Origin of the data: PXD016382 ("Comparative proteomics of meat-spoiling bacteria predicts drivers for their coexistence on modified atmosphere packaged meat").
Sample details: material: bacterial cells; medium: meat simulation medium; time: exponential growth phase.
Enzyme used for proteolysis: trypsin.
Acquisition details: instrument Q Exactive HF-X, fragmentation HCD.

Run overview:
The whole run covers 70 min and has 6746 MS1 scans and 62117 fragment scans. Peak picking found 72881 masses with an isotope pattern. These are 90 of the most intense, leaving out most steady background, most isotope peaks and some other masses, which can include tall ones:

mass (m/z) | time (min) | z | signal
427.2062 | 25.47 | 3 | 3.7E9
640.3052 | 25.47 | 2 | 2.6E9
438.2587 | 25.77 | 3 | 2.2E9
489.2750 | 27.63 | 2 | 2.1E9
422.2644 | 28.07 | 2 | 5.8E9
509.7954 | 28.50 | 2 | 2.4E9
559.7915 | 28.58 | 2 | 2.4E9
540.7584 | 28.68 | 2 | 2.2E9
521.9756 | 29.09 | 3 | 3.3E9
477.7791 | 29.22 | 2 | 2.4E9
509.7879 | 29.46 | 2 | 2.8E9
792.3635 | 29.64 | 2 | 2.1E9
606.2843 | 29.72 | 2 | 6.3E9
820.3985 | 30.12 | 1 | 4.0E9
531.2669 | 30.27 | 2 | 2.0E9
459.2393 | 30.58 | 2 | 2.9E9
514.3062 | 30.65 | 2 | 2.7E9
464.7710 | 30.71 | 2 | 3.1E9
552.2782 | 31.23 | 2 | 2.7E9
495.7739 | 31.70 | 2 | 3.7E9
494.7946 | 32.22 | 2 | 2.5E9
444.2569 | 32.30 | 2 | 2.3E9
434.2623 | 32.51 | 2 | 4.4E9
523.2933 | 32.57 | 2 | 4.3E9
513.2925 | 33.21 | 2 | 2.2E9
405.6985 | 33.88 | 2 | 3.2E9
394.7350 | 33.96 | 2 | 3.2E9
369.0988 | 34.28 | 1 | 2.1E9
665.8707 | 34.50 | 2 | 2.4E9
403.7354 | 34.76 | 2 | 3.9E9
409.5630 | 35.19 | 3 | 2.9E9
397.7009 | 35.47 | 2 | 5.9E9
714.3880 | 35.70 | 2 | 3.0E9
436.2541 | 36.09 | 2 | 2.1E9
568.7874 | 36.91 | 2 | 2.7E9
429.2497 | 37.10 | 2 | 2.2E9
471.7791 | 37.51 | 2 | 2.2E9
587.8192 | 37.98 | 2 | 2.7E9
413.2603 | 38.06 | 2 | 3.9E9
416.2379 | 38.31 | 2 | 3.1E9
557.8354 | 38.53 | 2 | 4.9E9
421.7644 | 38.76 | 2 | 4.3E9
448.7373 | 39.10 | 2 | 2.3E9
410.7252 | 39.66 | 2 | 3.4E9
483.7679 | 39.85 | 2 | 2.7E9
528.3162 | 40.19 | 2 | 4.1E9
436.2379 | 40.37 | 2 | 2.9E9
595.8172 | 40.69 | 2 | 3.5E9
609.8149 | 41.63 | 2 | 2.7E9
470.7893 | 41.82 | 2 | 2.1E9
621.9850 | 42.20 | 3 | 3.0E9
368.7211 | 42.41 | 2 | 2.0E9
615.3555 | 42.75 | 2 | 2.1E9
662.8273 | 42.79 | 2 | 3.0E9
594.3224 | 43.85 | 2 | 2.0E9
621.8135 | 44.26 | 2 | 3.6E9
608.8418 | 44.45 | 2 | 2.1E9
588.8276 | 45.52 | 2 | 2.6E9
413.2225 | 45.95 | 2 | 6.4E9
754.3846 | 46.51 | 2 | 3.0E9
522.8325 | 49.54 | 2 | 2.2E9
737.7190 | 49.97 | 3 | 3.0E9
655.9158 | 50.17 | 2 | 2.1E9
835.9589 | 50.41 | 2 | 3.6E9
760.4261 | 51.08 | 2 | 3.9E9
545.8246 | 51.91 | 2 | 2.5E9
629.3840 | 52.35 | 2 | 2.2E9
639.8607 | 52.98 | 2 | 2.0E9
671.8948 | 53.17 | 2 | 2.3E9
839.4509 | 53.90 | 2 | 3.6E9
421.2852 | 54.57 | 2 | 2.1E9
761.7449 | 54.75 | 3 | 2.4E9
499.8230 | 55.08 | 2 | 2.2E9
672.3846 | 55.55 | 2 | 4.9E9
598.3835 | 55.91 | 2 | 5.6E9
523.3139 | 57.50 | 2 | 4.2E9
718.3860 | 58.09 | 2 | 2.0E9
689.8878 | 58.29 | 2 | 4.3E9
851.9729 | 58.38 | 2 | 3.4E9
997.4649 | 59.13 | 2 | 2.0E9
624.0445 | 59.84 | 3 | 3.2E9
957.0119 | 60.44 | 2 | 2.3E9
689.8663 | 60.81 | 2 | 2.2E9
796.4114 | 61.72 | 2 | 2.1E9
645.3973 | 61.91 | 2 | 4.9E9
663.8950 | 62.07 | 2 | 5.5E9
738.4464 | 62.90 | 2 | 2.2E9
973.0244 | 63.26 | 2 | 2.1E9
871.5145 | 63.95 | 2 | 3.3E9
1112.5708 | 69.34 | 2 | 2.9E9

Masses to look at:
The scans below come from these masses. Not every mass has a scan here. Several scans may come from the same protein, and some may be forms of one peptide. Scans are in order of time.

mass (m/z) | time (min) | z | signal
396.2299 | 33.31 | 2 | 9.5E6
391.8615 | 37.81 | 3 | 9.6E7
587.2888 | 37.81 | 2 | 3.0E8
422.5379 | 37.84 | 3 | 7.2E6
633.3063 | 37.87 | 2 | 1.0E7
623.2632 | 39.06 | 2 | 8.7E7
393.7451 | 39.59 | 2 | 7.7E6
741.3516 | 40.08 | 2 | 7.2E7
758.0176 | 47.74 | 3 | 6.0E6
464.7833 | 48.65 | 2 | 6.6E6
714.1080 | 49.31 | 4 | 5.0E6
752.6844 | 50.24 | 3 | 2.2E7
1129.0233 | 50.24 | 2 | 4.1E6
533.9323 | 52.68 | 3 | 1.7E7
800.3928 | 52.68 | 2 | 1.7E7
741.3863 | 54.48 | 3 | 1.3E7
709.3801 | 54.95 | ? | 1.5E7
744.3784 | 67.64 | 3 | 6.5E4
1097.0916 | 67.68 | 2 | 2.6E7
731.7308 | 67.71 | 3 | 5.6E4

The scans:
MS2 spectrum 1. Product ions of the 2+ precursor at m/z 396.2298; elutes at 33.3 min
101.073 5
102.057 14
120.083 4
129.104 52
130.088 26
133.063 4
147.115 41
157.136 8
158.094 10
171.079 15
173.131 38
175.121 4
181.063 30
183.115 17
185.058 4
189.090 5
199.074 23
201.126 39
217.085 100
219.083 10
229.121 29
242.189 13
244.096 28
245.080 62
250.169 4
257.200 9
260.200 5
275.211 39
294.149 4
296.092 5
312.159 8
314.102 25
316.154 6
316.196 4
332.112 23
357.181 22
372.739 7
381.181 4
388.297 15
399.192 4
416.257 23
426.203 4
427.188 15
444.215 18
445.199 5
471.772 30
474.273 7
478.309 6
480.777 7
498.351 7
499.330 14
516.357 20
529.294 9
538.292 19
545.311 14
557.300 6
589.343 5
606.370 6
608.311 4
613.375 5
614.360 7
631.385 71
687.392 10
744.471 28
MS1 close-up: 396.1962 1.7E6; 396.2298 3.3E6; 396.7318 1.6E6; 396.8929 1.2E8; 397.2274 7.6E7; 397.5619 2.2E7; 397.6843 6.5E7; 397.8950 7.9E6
Shortlist:
#1 NAQAFIK | 0.90
Annotated peaks: 147.115 = y1+, 260.200 = y2+, 478.309 = y4+, 606.370 = y5+, 130.088 = y1-NH3+, 589.343 = y5-NH3+, 158.094 = a2+, 120.083 = immonium F

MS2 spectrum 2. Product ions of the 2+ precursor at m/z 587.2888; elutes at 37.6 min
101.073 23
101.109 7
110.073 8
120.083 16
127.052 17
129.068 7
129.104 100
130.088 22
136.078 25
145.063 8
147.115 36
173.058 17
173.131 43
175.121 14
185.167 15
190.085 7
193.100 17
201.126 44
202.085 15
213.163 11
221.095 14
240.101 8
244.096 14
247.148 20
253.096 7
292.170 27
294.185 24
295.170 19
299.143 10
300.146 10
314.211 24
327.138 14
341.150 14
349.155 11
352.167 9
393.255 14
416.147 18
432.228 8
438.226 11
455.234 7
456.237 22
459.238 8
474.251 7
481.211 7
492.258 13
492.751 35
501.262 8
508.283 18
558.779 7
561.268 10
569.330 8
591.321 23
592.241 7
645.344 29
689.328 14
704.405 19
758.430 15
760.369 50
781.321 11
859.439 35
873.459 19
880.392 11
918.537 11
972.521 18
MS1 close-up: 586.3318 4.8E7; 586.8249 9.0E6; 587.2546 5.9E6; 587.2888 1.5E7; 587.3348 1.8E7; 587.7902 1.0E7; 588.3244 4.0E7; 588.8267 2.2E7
Shortlist:
#1 GDQDIHDVFK | 0.99
Annotated peaks: 147.115 = y1+, 294.185 = y2+, 393.255 = y3+, 508.283 = y4+, 645.344 = y5+, 758.430 = y6+, 873.459 = y7+, 501.262 = y8++, 558.779 = y9++, 173.058 = b2+, 416.147 = b4+, 781.321 = b7+, 880.392 = b8+, 129.104 = y1-H2O+, 130.088 = y1-NH3+, 492.258 = y8-H2O++, 492.751 = y8-NH3++, 145.063 = a2+, 352.167 = HDV internal, 481.211 = DIHD internal, 101.073 = immonium Q, 101.109 = immonium K, 110.073 = immonium H, 120.083 = immonium F
Another precursor seems to contribute: SIIVAQEAADR, charge 2, m/z 586.83; its peaks: 175.121 = y1+, 201.126 = b2+, 314.211 = b3+, 432.228 = y4+, 561.268 = y5+, 689.328 = y6+, 760.369 = y7+, 859.439 = y8+, 972.521 = y9+

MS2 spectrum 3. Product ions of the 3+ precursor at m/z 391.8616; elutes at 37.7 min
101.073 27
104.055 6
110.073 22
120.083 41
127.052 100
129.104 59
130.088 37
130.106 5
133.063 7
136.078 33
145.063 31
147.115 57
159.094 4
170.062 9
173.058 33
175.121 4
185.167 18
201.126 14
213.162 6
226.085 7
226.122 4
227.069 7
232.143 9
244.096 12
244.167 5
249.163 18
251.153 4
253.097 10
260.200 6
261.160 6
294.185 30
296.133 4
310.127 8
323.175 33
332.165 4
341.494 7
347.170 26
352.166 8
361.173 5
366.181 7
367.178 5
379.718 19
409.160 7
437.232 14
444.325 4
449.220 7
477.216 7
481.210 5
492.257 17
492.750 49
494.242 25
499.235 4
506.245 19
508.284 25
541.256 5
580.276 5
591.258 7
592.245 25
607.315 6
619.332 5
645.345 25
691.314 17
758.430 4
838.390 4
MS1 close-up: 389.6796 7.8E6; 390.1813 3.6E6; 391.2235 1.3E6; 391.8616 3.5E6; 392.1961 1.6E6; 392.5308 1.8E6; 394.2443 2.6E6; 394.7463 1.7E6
Same neutral mass as scan 2, in a different charge state and at about the same time. Recurring here: that scan's b2+, y1+, y2+, y4+, y5+ and y6+.
Shortlist:
#1 GDQDIHDVFK | 0.99
Annotated peaks: 147.115 = y1+, 294.185 = y2+, 508.284 = y4+, 645.345 = y5+, 323.175 = y5++, 758.430 = y6+, 379.718 = y6++, 437.232 = y7++, 173.058 = b2+, 129.104 = y1-H2O+, 130.088 = y1-NH3+, 492.257 = y8-H2O++, 492.750 = y8-NH3++, 145.063 = a2+, 244.096 = DQ internal, 251.153 = IH internal, 253.097 = HD internal, 352.166 = HDV internal, 366.181 = DIH internal, 481.210 = DIHD internal, 494.242 = QDIH internal, 499.235 = HDVF internal, 101.073 = immonium Q, 110.073 = immonium H, 120.083 = immonium F, 130.106 = y1-H2O+ isotope

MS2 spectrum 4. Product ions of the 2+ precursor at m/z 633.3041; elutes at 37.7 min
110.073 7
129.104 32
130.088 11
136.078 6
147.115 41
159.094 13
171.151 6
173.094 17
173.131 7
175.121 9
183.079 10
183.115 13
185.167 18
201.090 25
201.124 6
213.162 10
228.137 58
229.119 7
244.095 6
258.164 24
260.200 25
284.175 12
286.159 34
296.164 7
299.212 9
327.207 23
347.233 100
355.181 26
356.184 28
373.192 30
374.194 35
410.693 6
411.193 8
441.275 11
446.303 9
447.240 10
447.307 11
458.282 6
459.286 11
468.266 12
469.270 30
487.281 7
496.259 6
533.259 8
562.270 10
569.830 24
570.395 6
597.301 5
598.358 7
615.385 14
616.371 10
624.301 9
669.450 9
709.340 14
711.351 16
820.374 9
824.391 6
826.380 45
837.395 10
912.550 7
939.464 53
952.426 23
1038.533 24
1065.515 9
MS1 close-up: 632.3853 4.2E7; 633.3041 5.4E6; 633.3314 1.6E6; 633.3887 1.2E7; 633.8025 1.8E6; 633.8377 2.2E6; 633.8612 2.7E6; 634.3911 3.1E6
Shortlist:
#1 EALDQFDYHK | 0.99
Annotated peaks: 147.115 = y1+, 284.175 = y2+, 447.240 = y3+, 562.270 = y4+, 709.340 = y5+, 837.395 = y6+, 952.426 = y7+, 1065.515 = y8+, 533.259 = y8++, 201.090 = b2+, 129.104 = y1-H2O+, 130.088 = y1-NH3+, 820.374 = y6-NH3+, 410.693 = y6-NH3++, 183.079 = b2-H2O+, 296.164 = b3-H2O+, 411.193 = b4-H2O+, 173.094 = a2+, 624.301 = precursor-H2O++, 110.073 = immonium H, 136.078 = immonium Y

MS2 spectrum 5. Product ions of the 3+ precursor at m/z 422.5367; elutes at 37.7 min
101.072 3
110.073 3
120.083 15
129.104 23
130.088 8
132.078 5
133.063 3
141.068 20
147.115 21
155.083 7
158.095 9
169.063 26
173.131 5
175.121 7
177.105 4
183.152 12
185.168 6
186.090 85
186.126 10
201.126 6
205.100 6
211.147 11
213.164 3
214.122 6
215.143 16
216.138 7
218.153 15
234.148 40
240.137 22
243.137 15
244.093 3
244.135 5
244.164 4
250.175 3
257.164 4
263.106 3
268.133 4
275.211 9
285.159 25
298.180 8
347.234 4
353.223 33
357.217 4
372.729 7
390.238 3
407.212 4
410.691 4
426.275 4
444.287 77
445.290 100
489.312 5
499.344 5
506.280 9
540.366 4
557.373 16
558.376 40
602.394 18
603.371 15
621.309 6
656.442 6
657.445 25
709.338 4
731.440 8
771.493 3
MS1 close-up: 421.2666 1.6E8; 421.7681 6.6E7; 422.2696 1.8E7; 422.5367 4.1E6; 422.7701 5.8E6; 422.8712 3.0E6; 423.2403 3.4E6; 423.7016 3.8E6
Shortlist:
#1 EALDQFDYHK | 0.60
Annotated peaks: 147.115 = y1+, 709.338 = y5+, 130.088 = y1-NH3+, 410.691 = y6-NH3++, 101.072 = immonium Q, 110.073 = immonium H, 120.083 = immonium F

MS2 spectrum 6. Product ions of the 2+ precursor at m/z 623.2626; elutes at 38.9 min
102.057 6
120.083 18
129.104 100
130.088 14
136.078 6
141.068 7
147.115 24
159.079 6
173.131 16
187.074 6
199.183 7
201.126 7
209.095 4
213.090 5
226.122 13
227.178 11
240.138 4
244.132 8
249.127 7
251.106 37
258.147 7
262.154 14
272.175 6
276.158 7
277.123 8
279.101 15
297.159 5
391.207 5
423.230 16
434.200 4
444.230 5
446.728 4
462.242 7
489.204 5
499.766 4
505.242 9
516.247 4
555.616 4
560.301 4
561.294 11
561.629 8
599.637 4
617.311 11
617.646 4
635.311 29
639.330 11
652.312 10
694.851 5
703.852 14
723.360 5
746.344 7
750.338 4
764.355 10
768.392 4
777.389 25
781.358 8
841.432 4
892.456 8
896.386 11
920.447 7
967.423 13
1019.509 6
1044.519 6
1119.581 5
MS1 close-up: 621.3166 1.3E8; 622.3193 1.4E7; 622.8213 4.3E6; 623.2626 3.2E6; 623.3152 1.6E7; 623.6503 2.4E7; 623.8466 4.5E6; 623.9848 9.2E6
Shortlist:
#1 DYADEFAGDSR | 0.99
Annotated peaks: 262.154 = y2+, 434.200 = y4+, 505.242 = y5+, 652.312 = y6+, 781.358 = y7+, 896.386 = y8+, 967.423 = y9+, 279.101 = b2+, 251.106 = a2+, 102.057 = immonium E, 120.083 = immonium F, 136.078 = immonium Y
Another precursor seems to contribute: ADKFESAGGIKEPDFEK, charge 3, m/z 623.32; its peaks: 147.115 = y1+, 187.074 = b2+, 276.158 = y2+, 423.230 = y3+, 462.242 = b4+, 635.311 = y5+, 764.355 = y6+, 892.456 = y7+, 1119.581 = y10+

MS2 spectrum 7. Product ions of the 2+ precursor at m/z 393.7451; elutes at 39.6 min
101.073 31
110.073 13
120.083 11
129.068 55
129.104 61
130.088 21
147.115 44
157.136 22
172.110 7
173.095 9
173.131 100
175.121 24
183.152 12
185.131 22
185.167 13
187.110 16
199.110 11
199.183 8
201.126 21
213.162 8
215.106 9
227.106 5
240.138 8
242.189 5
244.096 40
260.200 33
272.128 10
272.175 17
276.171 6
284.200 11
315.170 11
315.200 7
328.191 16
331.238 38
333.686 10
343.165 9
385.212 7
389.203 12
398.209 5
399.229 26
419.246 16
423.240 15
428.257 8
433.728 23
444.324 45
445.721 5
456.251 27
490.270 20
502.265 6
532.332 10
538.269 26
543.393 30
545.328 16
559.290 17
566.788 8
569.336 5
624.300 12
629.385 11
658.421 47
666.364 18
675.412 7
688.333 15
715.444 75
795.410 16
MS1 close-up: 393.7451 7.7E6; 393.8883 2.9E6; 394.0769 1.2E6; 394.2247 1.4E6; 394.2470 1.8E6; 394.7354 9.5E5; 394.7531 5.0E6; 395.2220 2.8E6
Shortlist:
#1 AGDVLAIK | 0.99
Annotated peaks: 147.115 = y1+, 260.200 = y2+, 331.238 = y3+, 444.324 = y4+, 543.393 = y5+, 658.421 = y6+, 715.444 = y7+, 129.068 = b2+, 244.096 = b3+, 343.165 = b4+, 456.251 = b5+, 129.104 = y1-H2O+, 130.088 = y1-NH3+, 242.189 = y2-H2O+, 101.073 = a2+, 315.170 = a4+, 428.257 = a5+, 272.128 = GDV internal, 284.200 = VLA internal, 328.191 = DVL internal, 385.212 = GDVL internal, 399.229 = DVLA internal
Another precursor seems to contribute: SLLAEKDFTR, charge 3, m/z 393.89; its peaks: 175.121 = y1+, 201.126 = b2+, 276.171 = y2+, 423.240 = y3+, 538.269 = y4+, 666.364 = y5+, 795.410 = y6+

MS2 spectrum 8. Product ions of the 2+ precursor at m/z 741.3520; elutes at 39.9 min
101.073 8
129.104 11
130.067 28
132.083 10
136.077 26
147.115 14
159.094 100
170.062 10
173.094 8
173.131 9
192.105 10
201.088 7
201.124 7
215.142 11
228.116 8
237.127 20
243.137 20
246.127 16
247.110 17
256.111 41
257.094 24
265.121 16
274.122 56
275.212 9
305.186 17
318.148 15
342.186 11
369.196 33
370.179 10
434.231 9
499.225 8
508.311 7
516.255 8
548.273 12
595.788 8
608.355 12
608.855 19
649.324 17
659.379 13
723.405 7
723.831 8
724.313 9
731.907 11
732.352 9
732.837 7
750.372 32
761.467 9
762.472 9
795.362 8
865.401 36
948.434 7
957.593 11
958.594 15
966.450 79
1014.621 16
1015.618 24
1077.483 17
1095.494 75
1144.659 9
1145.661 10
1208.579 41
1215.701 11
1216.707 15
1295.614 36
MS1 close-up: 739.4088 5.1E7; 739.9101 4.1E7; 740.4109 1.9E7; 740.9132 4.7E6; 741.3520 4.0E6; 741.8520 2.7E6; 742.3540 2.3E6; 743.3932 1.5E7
Shortlist:
#1 WSIETDTTNEGTK | 0.99
Annotated peaks: 147.115 = y1+, 305.186 = y3+, 434.231 = y4+, 548.273 = y5+, 649.324 = y6+, 750.372 = y7+, 865.401 = y8+, 966.450 = y9+, 1095.494 = y10+, 1208.579 = y11+, 1295.614 = y12+, 274.122 = b2+, 516.255 = b4+, 129.104 = y1-H2O+, 948.434 = y9-H2O+, 1077.483 = y10-H2O+, 595.788 = y11-H2O++, 256.111 = b2-H2O+, 369.196 = b3-H2O+, 246.127 = a2+, 732.352 = precursor-H2O++, 732.837 = precursor-NH3++, 173.131 = SI-CO internal, 201.124 = SI internal, 215.142 = IE-CO internal, 243.137 = IE internal, 159.094 = immonium W

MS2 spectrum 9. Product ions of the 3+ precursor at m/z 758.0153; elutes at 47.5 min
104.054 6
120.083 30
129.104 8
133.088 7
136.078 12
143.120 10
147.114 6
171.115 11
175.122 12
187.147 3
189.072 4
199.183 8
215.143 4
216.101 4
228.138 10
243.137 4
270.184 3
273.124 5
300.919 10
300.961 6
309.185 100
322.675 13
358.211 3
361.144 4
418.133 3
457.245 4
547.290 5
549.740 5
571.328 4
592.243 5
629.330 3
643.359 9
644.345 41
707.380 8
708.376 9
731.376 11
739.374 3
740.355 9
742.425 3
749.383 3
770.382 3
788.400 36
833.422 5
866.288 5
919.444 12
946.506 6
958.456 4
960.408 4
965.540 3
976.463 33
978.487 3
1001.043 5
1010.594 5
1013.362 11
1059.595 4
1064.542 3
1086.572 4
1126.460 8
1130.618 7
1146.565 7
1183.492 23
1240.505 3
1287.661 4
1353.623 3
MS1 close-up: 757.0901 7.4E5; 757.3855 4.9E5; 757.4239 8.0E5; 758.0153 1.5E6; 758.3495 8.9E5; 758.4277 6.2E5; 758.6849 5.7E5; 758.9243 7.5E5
Shortlist:
#1 YEM(ox)SHSDFIGIGMGSPGTVDR | 0.99
Annotated peaks: 175.122 = y1+, 547.290 = y5+, 644.345 = y6+, 322.675 = y6++, 731.376 = y7+, 788.400 = y8+, 919.444 = y9+, 976.463 = y10+, 1146.565 = y12+, 866.288 = b7+, 1013.362 = b8+, 1126.460 = b9+, 1183.492 = b10+, 592.243 = b10++, 273.124 = y2-NH3+, 770.382 = y8-H2O+, 958.456 = y10-H2O+, 143.120 = IG-CO internal, 171.115 = IG internal, 189.072 = GM internal, 228.138 = GIG internal, 104.054 = immonium M, 120.083 = immonium F, 136.078 = immonium Y

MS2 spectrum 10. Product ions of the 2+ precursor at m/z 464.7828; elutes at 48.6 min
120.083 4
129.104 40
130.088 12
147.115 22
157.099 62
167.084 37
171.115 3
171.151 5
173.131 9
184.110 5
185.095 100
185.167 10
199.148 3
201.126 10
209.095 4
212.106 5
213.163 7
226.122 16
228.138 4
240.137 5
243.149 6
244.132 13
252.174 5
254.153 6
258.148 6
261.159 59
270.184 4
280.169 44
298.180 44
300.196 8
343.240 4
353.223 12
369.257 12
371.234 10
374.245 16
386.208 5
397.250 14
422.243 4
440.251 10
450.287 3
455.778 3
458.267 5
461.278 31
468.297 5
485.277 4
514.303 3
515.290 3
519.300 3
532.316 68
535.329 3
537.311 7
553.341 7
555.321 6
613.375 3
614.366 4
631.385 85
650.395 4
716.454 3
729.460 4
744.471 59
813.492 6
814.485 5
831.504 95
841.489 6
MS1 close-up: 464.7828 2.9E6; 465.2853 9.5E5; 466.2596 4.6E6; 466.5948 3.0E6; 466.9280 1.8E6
Shortlist:
#1 PSIVASINK | 0.99
Annotated peaks: 147.115 = y1+, 261.159 = y2+, 374.245 = y3+, 461.278 = y4+, 532.316 = y5+, 631.385 = y6+, 744.471 = y7+, 831.504 = y8+, 185.095 = b2+, 298.180 = b3+, 397.250 = b4+, 555.321 = b6+, 129.104 = y1-H2O+, 130.088 = y1-NH3+, 243.149 = y2-H2O+, 244.132 = y2-NH3+, 514.303 = y5-H2O+, 515.290 = y5-NH3+, 258.148 = y5-NH3++, 613.375 = y6-H2O+, 813.492 = y8-H2O+, 814.485 = y8-NH3+, 167.084 = b2-H2O+, 280.169 = b3-H2O+, 537.311 = b6-H2O+, 650.395 = b7-H2O+, 157.099 = a2+, 270.184 = a3+, 369.257 = a4+, 455.778 = precursor-H2O++, 171.115 = VA internal, 173.131 = SI-CO internal, 185.167 = IV-CO internal, 201.126 = SI internal, 213.163 = IV internal, 228.138 = IN internal, 300.196 = SIV internal, 371.234 = SIVA internal, 386.208 = ASIN internal

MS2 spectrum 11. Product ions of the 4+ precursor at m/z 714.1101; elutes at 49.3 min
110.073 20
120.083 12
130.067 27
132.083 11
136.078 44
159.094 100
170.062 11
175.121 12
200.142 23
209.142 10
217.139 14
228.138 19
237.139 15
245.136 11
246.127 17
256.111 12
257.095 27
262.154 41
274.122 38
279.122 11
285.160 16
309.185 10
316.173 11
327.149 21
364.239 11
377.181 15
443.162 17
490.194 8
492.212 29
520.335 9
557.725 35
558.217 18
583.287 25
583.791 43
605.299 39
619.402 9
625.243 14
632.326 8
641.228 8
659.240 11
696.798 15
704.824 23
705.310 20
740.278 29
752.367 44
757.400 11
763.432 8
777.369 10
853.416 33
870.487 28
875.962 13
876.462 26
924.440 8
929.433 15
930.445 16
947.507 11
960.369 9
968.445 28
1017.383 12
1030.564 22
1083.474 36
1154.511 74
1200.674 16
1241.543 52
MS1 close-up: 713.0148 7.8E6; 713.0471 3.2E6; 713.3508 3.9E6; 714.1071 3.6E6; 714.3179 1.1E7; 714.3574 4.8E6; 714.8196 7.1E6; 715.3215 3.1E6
Shortlist:
#1 LLHGVVGAAGEIGHITVDPGGYDC(cam)TC(cam)GK | 0.90
Annotated peaks: 625.243 = y5+, 740.278 = y6+, 960.369 = y8+, 1017.383 = y9+, 557.725 = y10++, 364.239 = b3+, 520.335 = b5+, 619.402 = b6+, 763.432 = b16++, 870.487 = b18++, 947.507 = b20++, 443.162 = y7-H2O++, 110.073 = immonium H, 136.078 = immonium Y

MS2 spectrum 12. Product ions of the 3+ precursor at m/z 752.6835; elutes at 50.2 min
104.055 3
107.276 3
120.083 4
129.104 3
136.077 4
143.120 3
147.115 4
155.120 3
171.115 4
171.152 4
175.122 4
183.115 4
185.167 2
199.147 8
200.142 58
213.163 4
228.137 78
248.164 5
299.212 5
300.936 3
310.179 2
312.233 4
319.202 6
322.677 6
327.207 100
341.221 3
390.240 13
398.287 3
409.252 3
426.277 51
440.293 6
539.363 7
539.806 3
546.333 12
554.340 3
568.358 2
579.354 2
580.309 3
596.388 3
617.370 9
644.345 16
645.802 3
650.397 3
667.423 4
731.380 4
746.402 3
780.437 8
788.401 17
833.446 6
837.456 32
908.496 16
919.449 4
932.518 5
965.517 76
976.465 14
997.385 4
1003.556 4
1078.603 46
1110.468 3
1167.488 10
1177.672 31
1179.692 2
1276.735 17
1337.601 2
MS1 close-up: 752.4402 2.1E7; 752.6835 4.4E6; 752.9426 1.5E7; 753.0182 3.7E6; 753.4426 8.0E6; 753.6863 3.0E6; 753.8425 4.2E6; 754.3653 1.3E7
Relative to scan 9, the neutral mass is about 16.00 Da lighter. Shared peaks include scan 9's y1+, y6+, y6++, y7+, y8+, y9+ and y10+. Moved by the same mass: scan 9's b8+ to 997.385, b9+ to 1110.468, b10+ to 1167.488.
Shortlist:
#1 YEMSHSDFIGIGMGSPGTVDR | 0.90
Annotated peaks: 175.122 = y1+, 644.345 = y6+, 322.677 = y6++, 731.380 = y7+, 788.401 = y8+, 919.449 = y9+, 976.465 = y10+, 997.385 = b8+, 1110.468 = b9+, 1167.488 = b10+, 1337.601 = b12+, 104.055 = immonium M, 120.083 = immonium F, 136.077 = immonium Y
Another precursor seems to contribute: NIVVIGAGYAGVAATK, charge 2, m/z 752.44; its peaks: 147.115 = y1+, 228.137 = b2+, 248.164 = y2+, 319.202 = y3+, 327.207 = b3+, 390.240 = y4+, 426.277 = b4+, 539.363 = b5+, 546.333 = y6+, 596.388 = b6+, 617.370 = y7+, 667.423 = b7+, 780.437 = y8+, 837.456 = y9+, 908.496 = y10+, 965.517 = y11+, 1078.603 = y12+, 1177.672 = y13+, 1276.735 = y14+

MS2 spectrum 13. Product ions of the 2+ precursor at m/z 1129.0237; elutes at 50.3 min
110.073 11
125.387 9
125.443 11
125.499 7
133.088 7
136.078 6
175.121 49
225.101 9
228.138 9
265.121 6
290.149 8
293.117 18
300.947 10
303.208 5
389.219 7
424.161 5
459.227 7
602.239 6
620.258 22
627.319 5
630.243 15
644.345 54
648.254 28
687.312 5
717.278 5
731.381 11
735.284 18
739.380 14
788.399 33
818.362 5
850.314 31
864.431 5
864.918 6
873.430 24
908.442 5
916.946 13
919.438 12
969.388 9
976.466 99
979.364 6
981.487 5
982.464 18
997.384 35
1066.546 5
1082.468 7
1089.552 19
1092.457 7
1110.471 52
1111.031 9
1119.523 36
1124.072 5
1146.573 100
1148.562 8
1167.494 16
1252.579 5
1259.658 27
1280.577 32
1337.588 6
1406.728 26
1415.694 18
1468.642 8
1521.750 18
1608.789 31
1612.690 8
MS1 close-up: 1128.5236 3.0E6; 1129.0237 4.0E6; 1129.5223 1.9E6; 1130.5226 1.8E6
Shortlist:
#1 YEMSHSDFIGIGMGSPGTVDR as its M+1 isotope | 0.99
Annotated peaks: 175.121 = y1+, 290.149 = y2+, 389.219 = y3+, 644.345 = y6+, 731.381 = y7+, 788.399 = y8+, 919.438 = y9+, 976.466 = y10+, 1089.552 = y11+, 1146.573 = y12+, 1259.658 = y13+, 1406.728 = y14+, 1521.750 = y15+, 1608.789 = y16+, 873.430 = y17++, 916.946 = y18++, 982.464 = y19++, 293.117 = b2+, 424.161 = b3+, 648.254 = b5+, 735.284 = b6+, 850.314 = b7+, 997.384 = b8+, 1110.471 = b9+, 1167.494 = b10+, 1280.577 = b11+, 1468.642 = b13+, 1612.690 = b15+, 627.319 = y6-NH3+, 864.431 = y17-H2O++, 864.918 = y17-NH3++, 630.243 = b5-H2O+, 717.278 = b6-H2O+, 1092.457 = b9-H2O+, 265.121 = a2+, 620.258 = a5+, 969.388 = a8+, 1082.468 = a9+, 1252.579 = a11+, 1119.523 = precursor-H2O++, 225.101 = SH internal, 228.138 = GIG internal, 110.073 = immonium H, 136.078 = immonium Y

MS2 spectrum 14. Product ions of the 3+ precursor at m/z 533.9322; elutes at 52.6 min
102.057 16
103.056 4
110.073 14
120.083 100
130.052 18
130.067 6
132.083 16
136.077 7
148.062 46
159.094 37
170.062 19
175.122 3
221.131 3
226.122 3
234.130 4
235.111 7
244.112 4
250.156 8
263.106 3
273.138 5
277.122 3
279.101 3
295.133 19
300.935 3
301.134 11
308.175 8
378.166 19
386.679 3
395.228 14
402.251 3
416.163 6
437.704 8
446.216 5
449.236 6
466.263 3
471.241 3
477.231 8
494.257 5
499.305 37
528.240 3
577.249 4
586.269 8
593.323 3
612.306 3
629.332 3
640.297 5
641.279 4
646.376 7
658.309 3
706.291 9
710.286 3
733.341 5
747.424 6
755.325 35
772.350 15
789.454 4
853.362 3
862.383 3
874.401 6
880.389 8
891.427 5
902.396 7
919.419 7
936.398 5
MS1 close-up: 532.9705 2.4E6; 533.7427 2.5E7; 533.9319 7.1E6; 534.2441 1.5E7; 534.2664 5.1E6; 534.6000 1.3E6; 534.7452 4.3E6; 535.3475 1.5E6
Shortlist:
#1 HYFEEFTFPQVR | 0.99
Annotated peaks: 175.122 = y1+, 402.251 = y3+, 499.305 = y4+, 250.156 = y4++, 646.376 = y5+, 747.424 = y6+, 301.134 = b2+, 577.249 = b4+, 706.291 = b5+, 853.362 = b6+, 936.398 = b7-H2O+, 273.138 = a2+, 102.057 = immonium E, 110.073 = immonium H, 120.083 = immonium F, 136.077 = immonium Y
Another precursor seems to contribute: WGLHYDFE, charge 2, m/z 533.74; its peaks: 148.062 = y1+, 244.112 = b2+, 295.133 = y2+, 494.257 = b4+, 710.286 = y5+, 772.350 = b6+, 880.389 = y7+, 919.419 = b7+

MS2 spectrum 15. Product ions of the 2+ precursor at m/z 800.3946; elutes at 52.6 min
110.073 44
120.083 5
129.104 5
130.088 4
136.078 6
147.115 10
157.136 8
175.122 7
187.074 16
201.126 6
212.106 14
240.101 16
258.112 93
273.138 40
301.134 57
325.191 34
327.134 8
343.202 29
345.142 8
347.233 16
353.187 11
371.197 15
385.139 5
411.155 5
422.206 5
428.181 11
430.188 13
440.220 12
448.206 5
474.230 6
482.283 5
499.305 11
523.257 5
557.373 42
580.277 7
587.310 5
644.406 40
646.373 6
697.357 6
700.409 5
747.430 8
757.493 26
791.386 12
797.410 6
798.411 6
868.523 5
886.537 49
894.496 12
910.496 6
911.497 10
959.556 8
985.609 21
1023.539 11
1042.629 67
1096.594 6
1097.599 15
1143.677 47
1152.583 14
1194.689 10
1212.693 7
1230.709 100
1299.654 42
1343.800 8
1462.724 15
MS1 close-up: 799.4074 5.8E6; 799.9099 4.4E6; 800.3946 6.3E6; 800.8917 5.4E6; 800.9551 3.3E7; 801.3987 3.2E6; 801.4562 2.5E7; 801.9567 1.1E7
Same neutral mass as scan 14, at another charge and at about the same time. The peaks in common include scan 14's b2+, y1+, y4+, y5+ and y6+.
Shortlist:
#1 HYFEEFTFPQVR | 0.99
Annotated peaks: 175.122 = y1+, 499.305 = y4+, 646.373 = y5+, 747.430 = y6+, 894.496 = y7+, 1023.539 = y8+, 1152.583 = y9+, 1299.654 = y10+, 1462.724 = y11+, 301.134 = b2+, 448.206 = b3+, 482.283 = y4-NH3+, 273.138 = a2+, 791.386 = precursor-H2O++, 325.191 = PQV internal, 110.073 = immonium H, 120.083 = immonium F, 136.078 = immonium Y
Another precursor seems to contribute: EGAISTGVEISPISIK, charge 2, m/z 800.95; its peaks: 147.115 = y1+, 187.074 = b2+, 258.112 = b3+, 347.233 = y3+, 371.197 = b4+, 557.373 = y5+, 644.406 = y6+, 757.493 = y7+, 886.537 = y8+, 985.609 = y9+, 1042.629 = y10+, 1143.677 = y11+, 1230.709 = y12+, 1343.800 = y13+

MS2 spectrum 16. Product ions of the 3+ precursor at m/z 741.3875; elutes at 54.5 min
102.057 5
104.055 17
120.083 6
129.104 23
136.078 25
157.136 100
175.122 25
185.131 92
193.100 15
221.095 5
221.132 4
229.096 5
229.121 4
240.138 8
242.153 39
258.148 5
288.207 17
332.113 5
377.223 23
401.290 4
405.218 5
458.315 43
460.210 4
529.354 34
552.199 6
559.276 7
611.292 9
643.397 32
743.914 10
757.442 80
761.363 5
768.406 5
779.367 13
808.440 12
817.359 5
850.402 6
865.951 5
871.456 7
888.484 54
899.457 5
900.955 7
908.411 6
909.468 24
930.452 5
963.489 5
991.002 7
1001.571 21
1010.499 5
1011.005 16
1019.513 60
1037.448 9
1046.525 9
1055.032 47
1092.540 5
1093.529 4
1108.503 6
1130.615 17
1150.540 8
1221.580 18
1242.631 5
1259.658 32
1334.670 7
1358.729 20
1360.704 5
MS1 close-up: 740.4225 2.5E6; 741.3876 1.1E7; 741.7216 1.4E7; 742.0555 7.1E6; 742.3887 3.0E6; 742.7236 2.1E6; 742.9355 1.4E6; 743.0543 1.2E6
Shortlist:
#1 IAGYSDEKVEELMNNAGIIR | 0.99
Annotated peaks: 175.122 = y1+, 288.207 = y2+, 401.290 = y3+, 458.315 = y4+, 529.354 = y5+, 643.397 = y6+, 757.442 = y7+, 888.484 = y8+, 1001.571 = y9+, 1130.615 = y10+, 1259.658 = y11+, 1358.729 = y12+, 743.914 = y13++, 808.440 = y14++, 865.951 = y15++, 909.468 = y16++, 991.002 = y17++, 1019.513 = y18++, 1055.032 = y19++, 185.131 = b2+, 242.153 = b3+, 405.218 = b4+, 963.489 = b9+, 1092.540 = b10+, 1221.580 = b11+, 611.292 = b11++, 1334.670 = b12+, 871.456 = y8-NH3+, 1242.631 = y11-NH3+, 900.955 = y16-NH3++, 1010.499 = y18-H2O++, 1011.005 = y18-NH3++, 1046.525 = y19-NH3++, 157.136 = a2+, 377.223 = a4+, 193.100 = GY-CO internal, 221.095 = GY internal, 229.096 = NN internal, 229.121 = VE internal, 240.138 = EK-H2O internal, 258.148 = EK internal, 332.113 = SDE internal, 460.210 = SDEK internal, 102.057 = immonium E, 104.055 = immonium M, 136.078 = immonium Y

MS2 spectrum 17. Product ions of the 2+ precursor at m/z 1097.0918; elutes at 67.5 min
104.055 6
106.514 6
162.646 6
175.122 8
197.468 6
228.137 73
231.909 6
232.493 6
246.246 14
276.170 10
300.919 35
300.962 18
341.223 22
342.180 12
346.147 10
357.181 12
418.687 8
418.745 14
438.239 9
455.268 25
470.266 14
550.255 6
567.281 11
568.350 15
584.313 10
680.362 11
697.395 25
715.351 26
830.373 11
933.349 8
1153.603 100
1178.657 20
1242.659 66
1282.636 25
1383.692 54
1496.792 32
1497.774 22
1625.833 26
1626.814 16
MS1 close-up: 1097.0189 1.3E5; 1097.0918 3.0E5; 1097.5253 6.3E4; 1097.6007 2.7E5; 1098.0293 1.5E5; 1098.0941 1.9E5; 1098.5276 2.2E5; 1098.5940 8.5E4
Shortlist:
#1 ININLELTEPLLDFYETR | 0.99
Annotated peaks: 175.122 = y1+, 276.170 = y2+, 715.351 = y5+, 830.373 = y6+, 1153.603 = y9+, 1282.636 = y10+, 1383.692 = y11+, 1496.792 = y12+, 1625.833 = y13+, 228.137 = b2+, 341.223 = b3+, 455.268 = b4+, 568.350 = b5+, 697.395 = b6+, 438.239 = b4-NH3+, 680.362 = b6-NH3+, 342.180 = NIN internal, 357.181 = NLE internal, 470.266 = INLE internal

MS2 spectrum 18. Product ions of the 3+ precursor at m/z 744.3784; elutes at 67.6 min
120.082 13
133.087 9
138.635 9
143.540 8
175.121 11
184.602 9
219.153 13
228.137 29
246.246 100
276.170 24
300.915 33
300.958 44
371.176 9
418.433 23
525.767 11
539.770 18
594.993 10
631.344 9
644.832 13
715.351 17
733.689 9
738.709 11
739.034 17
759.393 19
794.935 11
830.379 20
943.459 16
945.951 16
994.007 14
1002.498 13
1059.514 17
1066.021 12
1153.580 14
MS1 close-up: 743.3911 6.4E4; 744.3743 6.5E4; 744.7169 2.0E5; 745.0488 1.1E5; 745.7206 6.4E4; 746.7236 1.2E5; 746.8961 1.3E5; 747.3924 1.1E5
Against scan 17, this peptide measures about 37.94 Da heavier. Shared peaks include scan 17's b2+, y1+, y2+, y5+, y6+ and y9+.
Shortlist:
#1 ININLELTEPLLDFYETR with a calcium ion in place of two protons (+37.947 Da); the site is not settled | 0.90
Annotated peaks: 175.121 = y1+, 276.170 = y2+, 715.351 = y5+, 830.379 = y6+, 943.459 = y7+, 1153.580 = y9+, 945.951 = y15++, 1002.498 = y16++, 1059.514 = y17++, 228.137 = b2+, 738.709 = precursor-NH3+++, 120.082 = immonium F

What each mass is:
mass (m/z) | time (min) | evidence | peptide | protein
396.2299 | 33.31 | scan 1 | NAQAFIK | DNA-3-methyladenine glycosylase I (A0A7Z8G4D6)
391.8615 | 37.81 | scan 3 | GDQDIHDVFK | adk
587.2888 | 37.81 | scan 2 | GDQDIHDVFK | adk
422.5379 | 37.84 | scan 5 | EALDQFDYHK (uncertain) | DNA-3-methyladenine glycosylase I (A0A7Z8G4D6), if the peptide is right
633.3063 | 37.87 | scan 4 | EALDQFDYHK | DNA-3-methyladenine glycosylase I (A0A7Z8G4D6)
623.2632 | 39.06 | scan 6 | DYADEFAGDSR | Glucokinase (A0A2R8A1F2)
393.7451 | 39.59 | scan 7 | AGDVLAIK | Glucokinase (A0A2R8A1F2)
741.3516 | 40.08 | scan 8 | WSIETDTTNEGTK | Glucokinase (A0A2R8A1F2)
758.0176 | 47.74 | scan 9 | YEM(ox)SHSDFIGIGMGSPGTVDR | Glucokinase (A0A2R8A1F2)
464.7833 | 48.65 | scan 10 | PSIVASINK | Glucokinase (A0A2R8A1F2)
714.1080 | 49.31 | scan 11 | LLHGVVGAAGEIGHITVDPGGYDC(cam)TC(cam)GK | Glucokinase (A0A2R8A1F2)
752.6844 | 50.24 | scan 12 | YEMSHSDFIGIGMGSPGTVDR | Glucokinase (A0A2R8A1F2)
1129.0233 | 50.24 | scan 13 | YEMSHSDFIGIGMGSPGTVDR as its M+1 isotope | Glucokinase (A0A2R8A1F2)
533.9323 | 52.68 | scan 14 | HYFEEFTFPQVR | Glucokinase (A0A2R8A1F2)
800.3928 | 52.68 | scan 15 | HYFEEFTFPQVR | Glucokinase (A0A2R8A1F2)
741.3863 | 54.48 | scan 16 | IAGYSDEKVEELMNNAGIIR | DNA-3-methyladenine glycosylase I (A0A7Z8G4D6)
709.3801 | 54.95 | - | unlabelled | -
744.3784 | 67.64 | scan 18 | ININLELTEPLLDFYETR + a calcium ion in place of two protons (+37.947 Da) (site open) | adk
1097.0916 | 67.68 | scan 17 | ININLELTEPLLDFYETR | adk
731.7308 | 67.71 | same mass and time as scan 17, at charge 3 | ININLELTEPLLDFYETR | adk

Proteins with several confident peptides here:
- Scans 1, 4 and 16: 3 peptides of DNA-3-methyladenine glycosylase I (CKN69_12765, A0A7Z8G4D6). These scans cover residues 57-86 and 97-103 of its 188 residues. Scan 5 may belong here too.
- Scans 2, 3, 17 and 18: 2 peptides of Adenylate kinase (adk, A0A2R7ZTX9). These scans cover residues 173-190 and 198-207 of its 215 residues.
- Scans 6, 7, 8, 9, 10, 11, 12, 13, 14 and 15: 7 peptides of Glucokinase (CKN69_12255, A0A2R8A1F2). These scans cover residues 30-42, 45-53, 58-78, 153-180, 199-209, 231-238 and 282-293 of its 322 residues.